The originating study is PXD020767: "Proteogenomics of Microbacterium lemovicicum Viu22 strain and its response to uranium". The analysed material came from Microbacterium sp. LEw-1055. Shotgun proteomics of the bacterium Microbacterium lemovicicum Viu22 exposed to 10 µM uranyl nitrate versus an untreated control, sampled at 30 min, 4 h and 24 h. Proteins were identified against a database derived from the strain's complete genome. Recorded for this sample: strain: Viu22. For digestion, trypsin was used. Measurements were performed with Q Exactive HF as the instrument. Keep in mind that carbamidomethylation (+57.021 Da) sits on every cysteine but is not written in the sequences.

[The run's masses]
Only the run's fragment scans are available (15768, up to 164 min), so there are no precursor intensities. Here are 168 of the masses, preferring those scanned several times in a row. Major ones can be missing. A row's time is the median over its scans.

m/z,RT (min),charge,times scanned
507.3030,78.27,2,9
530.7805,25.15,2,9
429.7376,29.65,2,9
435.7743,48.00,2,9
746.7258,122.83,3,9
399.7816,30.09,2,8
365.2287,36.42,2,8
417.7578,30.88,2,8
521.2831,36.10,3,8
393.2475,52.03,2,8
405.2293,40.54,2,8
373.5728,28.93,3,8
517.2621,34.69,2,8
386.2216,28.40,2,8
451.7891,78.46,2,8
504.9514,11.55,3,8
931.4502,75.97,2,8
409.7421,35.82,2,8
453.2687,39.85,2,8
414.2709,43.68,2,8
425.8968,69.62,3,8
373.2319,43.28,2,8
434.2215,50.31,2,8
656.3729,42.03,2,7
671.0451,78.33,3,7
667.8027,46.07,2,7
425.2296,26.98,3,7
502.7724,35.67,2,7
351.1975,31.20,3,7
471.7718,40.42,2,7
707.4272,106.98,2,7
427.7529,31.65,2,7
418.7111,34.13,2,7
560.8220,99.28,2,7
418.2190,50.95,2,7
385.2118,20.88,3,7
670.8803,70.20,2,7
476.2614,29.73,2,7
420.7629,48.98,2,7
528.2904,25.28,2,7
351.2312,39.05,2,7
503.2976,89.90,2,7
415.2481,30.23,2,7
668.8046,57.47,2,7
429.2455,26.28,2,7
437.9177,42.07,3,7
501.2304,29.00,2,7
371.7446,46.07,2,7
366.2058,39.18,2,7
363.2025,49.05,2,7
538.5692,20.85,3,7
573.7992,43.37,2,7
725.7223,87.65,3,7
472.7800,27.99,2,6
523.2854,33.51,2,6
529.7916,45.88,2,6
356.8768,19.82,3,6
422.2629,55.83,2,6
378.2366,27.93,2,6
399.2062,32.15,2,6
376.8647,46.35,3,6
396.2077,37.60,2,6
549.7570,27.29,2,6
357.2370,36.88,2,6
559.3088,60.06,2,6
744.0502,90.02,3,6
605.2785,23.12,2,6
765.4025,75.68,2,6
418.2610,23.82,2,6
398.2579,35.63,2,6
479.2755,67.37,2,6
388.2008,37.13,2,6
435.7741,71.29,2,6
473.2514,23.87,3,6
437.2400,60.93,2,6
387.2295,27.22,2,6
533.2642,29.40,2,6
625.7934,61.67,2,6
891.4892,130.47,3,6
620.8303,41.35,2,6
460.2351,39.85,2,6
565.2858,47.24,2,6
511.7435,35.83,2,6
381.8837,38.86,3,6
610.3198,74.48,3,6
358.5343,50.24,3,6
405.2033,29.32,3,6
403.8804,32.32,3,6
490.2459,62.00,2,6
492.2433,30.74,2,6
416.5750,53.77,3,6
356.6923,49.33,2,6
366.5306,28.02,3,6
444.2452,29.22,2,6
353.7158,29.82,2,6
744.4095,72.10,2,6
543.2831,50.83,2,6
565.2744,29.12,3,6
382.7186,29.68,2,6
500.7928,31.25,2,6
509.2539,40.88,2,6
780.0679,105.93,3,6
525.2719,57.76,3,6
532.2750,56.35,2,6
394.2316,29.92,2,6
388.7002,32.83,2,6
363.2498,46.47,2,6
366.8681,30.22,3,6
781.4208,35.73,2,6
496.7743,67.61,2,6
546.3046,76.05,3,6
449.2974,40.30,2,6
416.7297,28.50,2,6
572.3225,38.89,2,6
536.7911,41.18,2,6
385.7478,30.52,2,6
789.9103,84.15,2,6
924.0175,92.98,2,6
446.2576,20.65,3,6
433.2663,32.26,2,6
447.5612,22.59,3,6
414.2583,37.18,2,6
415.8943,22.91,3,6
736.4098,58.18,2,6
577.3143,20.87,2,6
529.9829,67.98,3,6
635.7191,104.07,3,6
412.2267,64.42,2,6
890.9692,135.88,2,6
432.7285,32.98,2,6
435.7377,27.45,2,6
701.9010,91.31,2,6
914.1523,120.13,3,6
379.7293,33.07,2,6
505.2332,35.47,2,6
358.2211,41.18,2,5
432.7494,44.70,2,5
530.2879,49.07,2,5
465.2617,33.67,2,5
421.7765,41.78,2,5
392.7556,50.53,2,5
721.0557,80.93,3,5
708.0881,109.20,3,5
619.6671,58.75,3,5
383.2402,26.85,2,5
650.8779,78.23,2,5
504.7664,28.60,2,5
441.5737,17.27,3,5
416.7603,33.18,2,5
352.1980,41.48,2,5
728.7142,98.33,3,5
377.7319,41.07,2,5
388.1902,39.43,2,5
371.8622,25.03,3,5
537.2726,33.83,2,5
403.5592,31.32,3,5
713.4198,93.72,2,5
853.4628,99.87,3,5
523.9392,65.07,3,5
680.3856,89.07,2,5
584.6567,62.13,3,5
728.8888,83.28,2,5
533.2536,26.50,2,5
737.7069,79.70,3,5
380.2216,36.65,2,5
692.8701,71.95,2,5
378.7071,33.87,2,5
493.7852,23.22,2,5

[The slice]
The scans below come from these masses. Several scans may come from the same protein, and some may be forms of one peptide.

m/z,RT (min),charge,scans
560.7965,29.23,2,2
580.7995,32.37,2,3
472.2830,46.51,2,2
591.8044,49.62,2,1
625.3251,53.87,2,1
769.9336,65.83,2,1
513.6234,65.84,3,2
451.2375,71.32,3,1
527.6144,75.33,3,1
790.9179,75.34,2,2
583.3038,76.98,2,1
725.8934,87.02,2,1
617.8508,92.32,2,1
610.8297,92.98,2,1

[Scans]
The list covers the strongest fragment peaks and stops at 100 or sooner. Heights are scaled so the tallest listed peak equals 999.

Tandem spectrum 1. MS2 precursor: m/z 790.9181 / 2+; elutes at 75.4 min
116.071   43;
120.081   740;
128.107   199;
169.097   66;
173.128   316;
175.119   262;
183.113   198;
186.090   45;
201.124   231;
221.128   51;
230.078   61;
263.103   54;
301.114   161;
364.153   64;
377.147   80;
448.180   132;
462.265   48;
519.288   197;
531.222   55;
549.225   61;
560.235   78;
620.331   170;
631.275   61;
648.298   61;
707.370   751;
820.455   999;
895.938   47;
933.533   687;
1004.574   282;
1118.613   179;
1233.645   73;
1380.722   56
Peak annotations:
120.08,immonium F
173.13,a2
175.12,y1
183.11,b2-H2O
201.12,b2
230.08,internal-DN
263.10,internal-FD
301.11,internal-DNA
364.15,internal-TFD
377.15,internal-FDN
448.18,internal-FDNA
462.27,y4
519.29,y5
560.24,b5-NH3
620.33,y6
631.28,b6-NH3
648.30,b6
707.37,y7
820.46,y8
933.53,y9
1004.57,y10
1118.61,y11
1233.65,y12
1380.72,y13
Best match: VTFDNAIISTGSTVR
Probability: 99%
Could also be: none close

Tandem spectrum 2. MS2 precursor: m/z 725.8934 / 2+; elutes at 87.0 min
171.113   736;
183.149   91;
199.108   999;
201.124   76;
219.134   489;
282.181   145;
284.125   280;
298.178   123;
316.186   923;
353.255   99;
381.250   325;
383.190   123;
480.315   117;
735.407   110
Peak annotations:
171.11,internal-AV
199.11,internal-PT
201.12,y2-H2O
219.13,y2
282.18,internal-PIA
284.13,internal-EPG
298.18,y3-H2O
316.19,y3
353.26,a4
381.25,b4
383.19,internal-PGEV
480.32,b5
735.41,b8-H2O
Best match: VPIAVGSEPGEVPTV
Probability: 90%
Could also be: none close

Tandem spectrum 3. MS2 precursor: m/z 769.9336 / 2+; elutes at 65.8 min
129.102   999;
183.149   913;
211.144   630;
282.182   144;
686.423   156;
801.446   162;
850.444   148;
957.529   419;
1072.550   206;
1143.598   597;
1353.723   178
Peak annotations:
282.18,internal-PLA
686.42,y6
801.45,y7
957.53,y9
1072.55,y10
1143.60,y11
1353.72,y13
Best match: GKPLADGVDLEVVAR
Probability: 90%
Could also be: none close

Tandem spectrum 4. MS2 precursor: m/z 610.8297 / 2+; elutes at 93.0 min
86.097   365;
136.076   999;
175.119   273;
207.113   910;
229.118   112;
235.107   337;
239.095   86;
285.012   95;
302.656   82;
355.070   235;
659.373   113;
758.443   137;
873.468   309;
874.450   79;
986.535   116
Peak annotations:
86.10,immonium L/I
136.08,immonium Y
175.12,y1
207.11,a2
229.12,internal-LD
235.11,b2
659.37,y5
758.44,y6
873.47,y7
Best match: AYLDVEEIIR
Probability: 99%
Could also be: none close

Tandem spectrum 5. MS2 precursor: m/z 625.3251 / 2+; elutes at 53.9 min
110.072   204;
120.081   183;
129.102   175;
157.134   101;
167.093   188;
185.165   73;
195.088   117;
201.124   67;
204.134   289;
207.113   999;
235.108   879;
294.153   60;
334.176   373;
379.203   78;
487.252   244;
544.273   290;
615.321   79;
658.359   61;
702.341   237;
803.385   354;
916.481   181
Peak annotations:
120.08,immonium F
129.10,y1-H2O
204.13,y2
207.11,a2
235.11,b2
334.18,b3
487.25,y5
544.27,y6
702.34,y8
803.39,y9
916.48,y10
Best match: SFVITSAGPGEGK
Probability: 99%
Could also be: none close

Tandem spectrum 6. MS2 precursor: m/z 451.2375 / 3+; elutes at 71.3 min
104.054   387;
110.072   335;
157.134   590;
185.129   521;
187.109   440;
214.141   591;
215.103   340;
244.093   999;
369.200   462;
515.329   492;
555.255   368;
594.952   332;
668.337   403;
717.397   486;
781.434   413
Peak annotations:
110.07,immonium H
369.20,y3
555.26,y5
668.34,y6
781.43,y7
Best match: IDVDQILADHGR
Probability: 90%
Could also be: none close

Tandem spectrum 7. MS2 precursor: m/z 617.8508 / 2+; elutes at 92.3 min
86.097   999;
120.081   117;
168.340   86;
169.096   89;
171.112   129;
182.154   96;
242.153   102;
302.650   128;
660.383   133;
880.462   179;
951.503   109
Peak annotations:
86.10,immonium L/I
120.08,immonium F
169.10,internal-AP
171.11,b2
660.38,y6
880.46,y8
951.50,y9
Best match: LGIAGYGFAPLR
Probability: 90%
Could also be: none close

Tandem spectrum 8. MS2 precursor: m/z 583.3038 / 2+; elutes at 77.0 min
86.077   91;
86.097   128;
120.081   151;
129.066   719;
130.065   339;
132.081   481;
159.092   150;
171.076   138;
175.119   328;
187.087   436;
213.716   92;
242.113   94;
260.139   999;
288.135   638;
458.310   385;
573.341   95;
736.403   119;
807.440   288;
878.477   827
Peak annotations:
86.10,immonium L/I
159.09,immonium W
175.12,y1
260.14,a2
288.14,b2
458.31,y4
573.34,y5
736.40,y6
807.44,y7
878.48,y8
Best match: TWAAYDAIVR
Probability: 99%
Could also be: none close

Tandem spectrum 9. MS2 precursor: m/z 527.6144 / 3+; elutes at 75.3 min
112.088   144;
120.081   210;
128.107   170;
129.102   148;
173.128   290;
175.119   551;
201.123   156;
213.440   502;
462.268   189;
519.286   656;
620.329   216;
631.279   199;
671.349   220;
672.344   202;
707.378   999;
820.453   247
Same neutral mass as scan 1, in a different charge state and at about the same time. Shared peaks include that scan's b2, y1, y4, y5, y6, y7 and y8.
Peak annotations:
112.09,immonium R-NH3
120.08,immonium F
173.13,a2
175.12,y1
201.12,b2
462.27,y4
519.29,y5
620.33,y6
631.28,b6-NH3
707.38,y7
820.45,y8
Best match: VTFDNAIISTGSTVR
Probability: 99%
Could also be: none close

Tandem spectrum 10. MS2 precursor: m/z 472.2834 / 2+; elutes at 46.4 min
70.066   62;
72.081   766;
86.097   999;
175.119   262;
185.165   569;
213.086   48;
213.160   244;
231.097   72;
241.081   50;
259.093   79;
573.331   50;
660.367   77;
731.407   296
Peak annotations:
72.08,immonium V
86.10,immonium L/I
175.12,y1
185.17,a2
213.16,b2
573.33,y5
660.37,y6
731.41,y7
Best match: VLASGLVER
Probability: 99%
Could also be: none close

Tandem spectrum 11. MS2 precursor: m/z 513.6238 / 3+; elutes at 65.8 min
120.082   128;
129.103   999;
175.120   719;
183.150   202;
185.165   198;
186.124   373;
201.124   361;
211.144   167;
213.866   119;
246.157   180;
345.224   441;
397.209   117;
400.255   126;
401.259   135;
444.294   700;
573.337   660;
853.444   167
Peak annotations:
175.12,y1
183.15,internal-PL-CO
186.12,b2
211.14,internal-PL
246.16,y2
345.22,y3
397.21,internal-PLAD
444.29,y4
573.34,y5
853.44,b9
Best match: GKPLADGVDLEVVAR
Probability: 99%
Could also be: none close

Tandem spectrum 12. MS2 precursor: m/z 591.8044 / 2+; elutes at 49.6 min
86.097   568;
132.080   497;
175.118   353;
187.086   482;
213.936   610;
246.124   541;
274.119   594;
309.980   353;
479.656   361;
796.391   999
Peak annotations:
86.10,immonium L/I
175.12,y1
246.12,a2
274.12,b2
796.39,y7
Best match: SWIGENAIHR
Probability: 90%
Could also be: none close

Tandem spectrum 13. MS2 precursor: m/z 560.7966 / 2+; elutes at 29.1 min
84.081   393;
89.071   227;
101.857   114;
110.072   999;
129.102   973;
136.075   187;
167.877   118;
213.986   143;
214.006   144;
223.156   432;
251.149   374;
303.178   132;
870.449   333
Peak annotations:
110.07,immonium H
223.16,a2
251.15,b2
303.18,y2
870.45,y8
Best match: HLGNPLGEQR
Probability: 60%
Could also be: none close

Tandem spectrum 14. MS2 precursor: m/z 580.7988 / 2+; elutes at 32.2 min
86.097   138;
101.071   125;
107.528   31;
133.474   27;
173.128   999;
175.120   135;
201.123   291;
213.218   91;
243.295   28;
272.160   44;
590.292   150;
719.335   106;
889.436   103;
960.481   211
Peak annotations:
86.10,immonium L/I
173.13,a2
175.12,y1
201.12,b2
272.16,b3
590.29,y5
719.34,y6
889.44,y8
960.48,y9
Best match: TVAGLEANTER
Probability: 99%
Could also be: none close

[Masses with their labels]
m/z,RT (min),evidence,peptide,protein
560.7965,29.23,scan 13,HLGNPLGEQR (uncertain),-
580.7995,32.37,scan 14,TVAGLEANTER,-
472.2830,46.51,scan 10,VLASGLVER,ackA
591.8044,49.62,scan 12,SWIGENAIHR,-
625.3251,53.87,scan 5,SFVITSAGPGEGK,-
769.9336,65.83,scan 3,GKPLADGVDLEVVAR,-
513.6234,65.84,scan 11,GKPLADGVDLEVVAR,-
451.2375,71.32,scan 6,IDVDQILADHGR,-
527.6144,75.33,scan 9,VTFDNAIISTGSTVR,-
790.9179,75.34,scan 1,VTFDNAIISTGSTVR,-
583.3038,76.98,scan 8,TWAAYDAIVR,-
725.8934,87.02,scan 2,VPIAVGSEPGEVPTV,-
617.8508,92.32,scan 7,LGIAGYGFAPLR,Peptidase M20 (A0A4Y3QLD6)
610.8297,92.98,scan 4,AYLDVEEIIR,-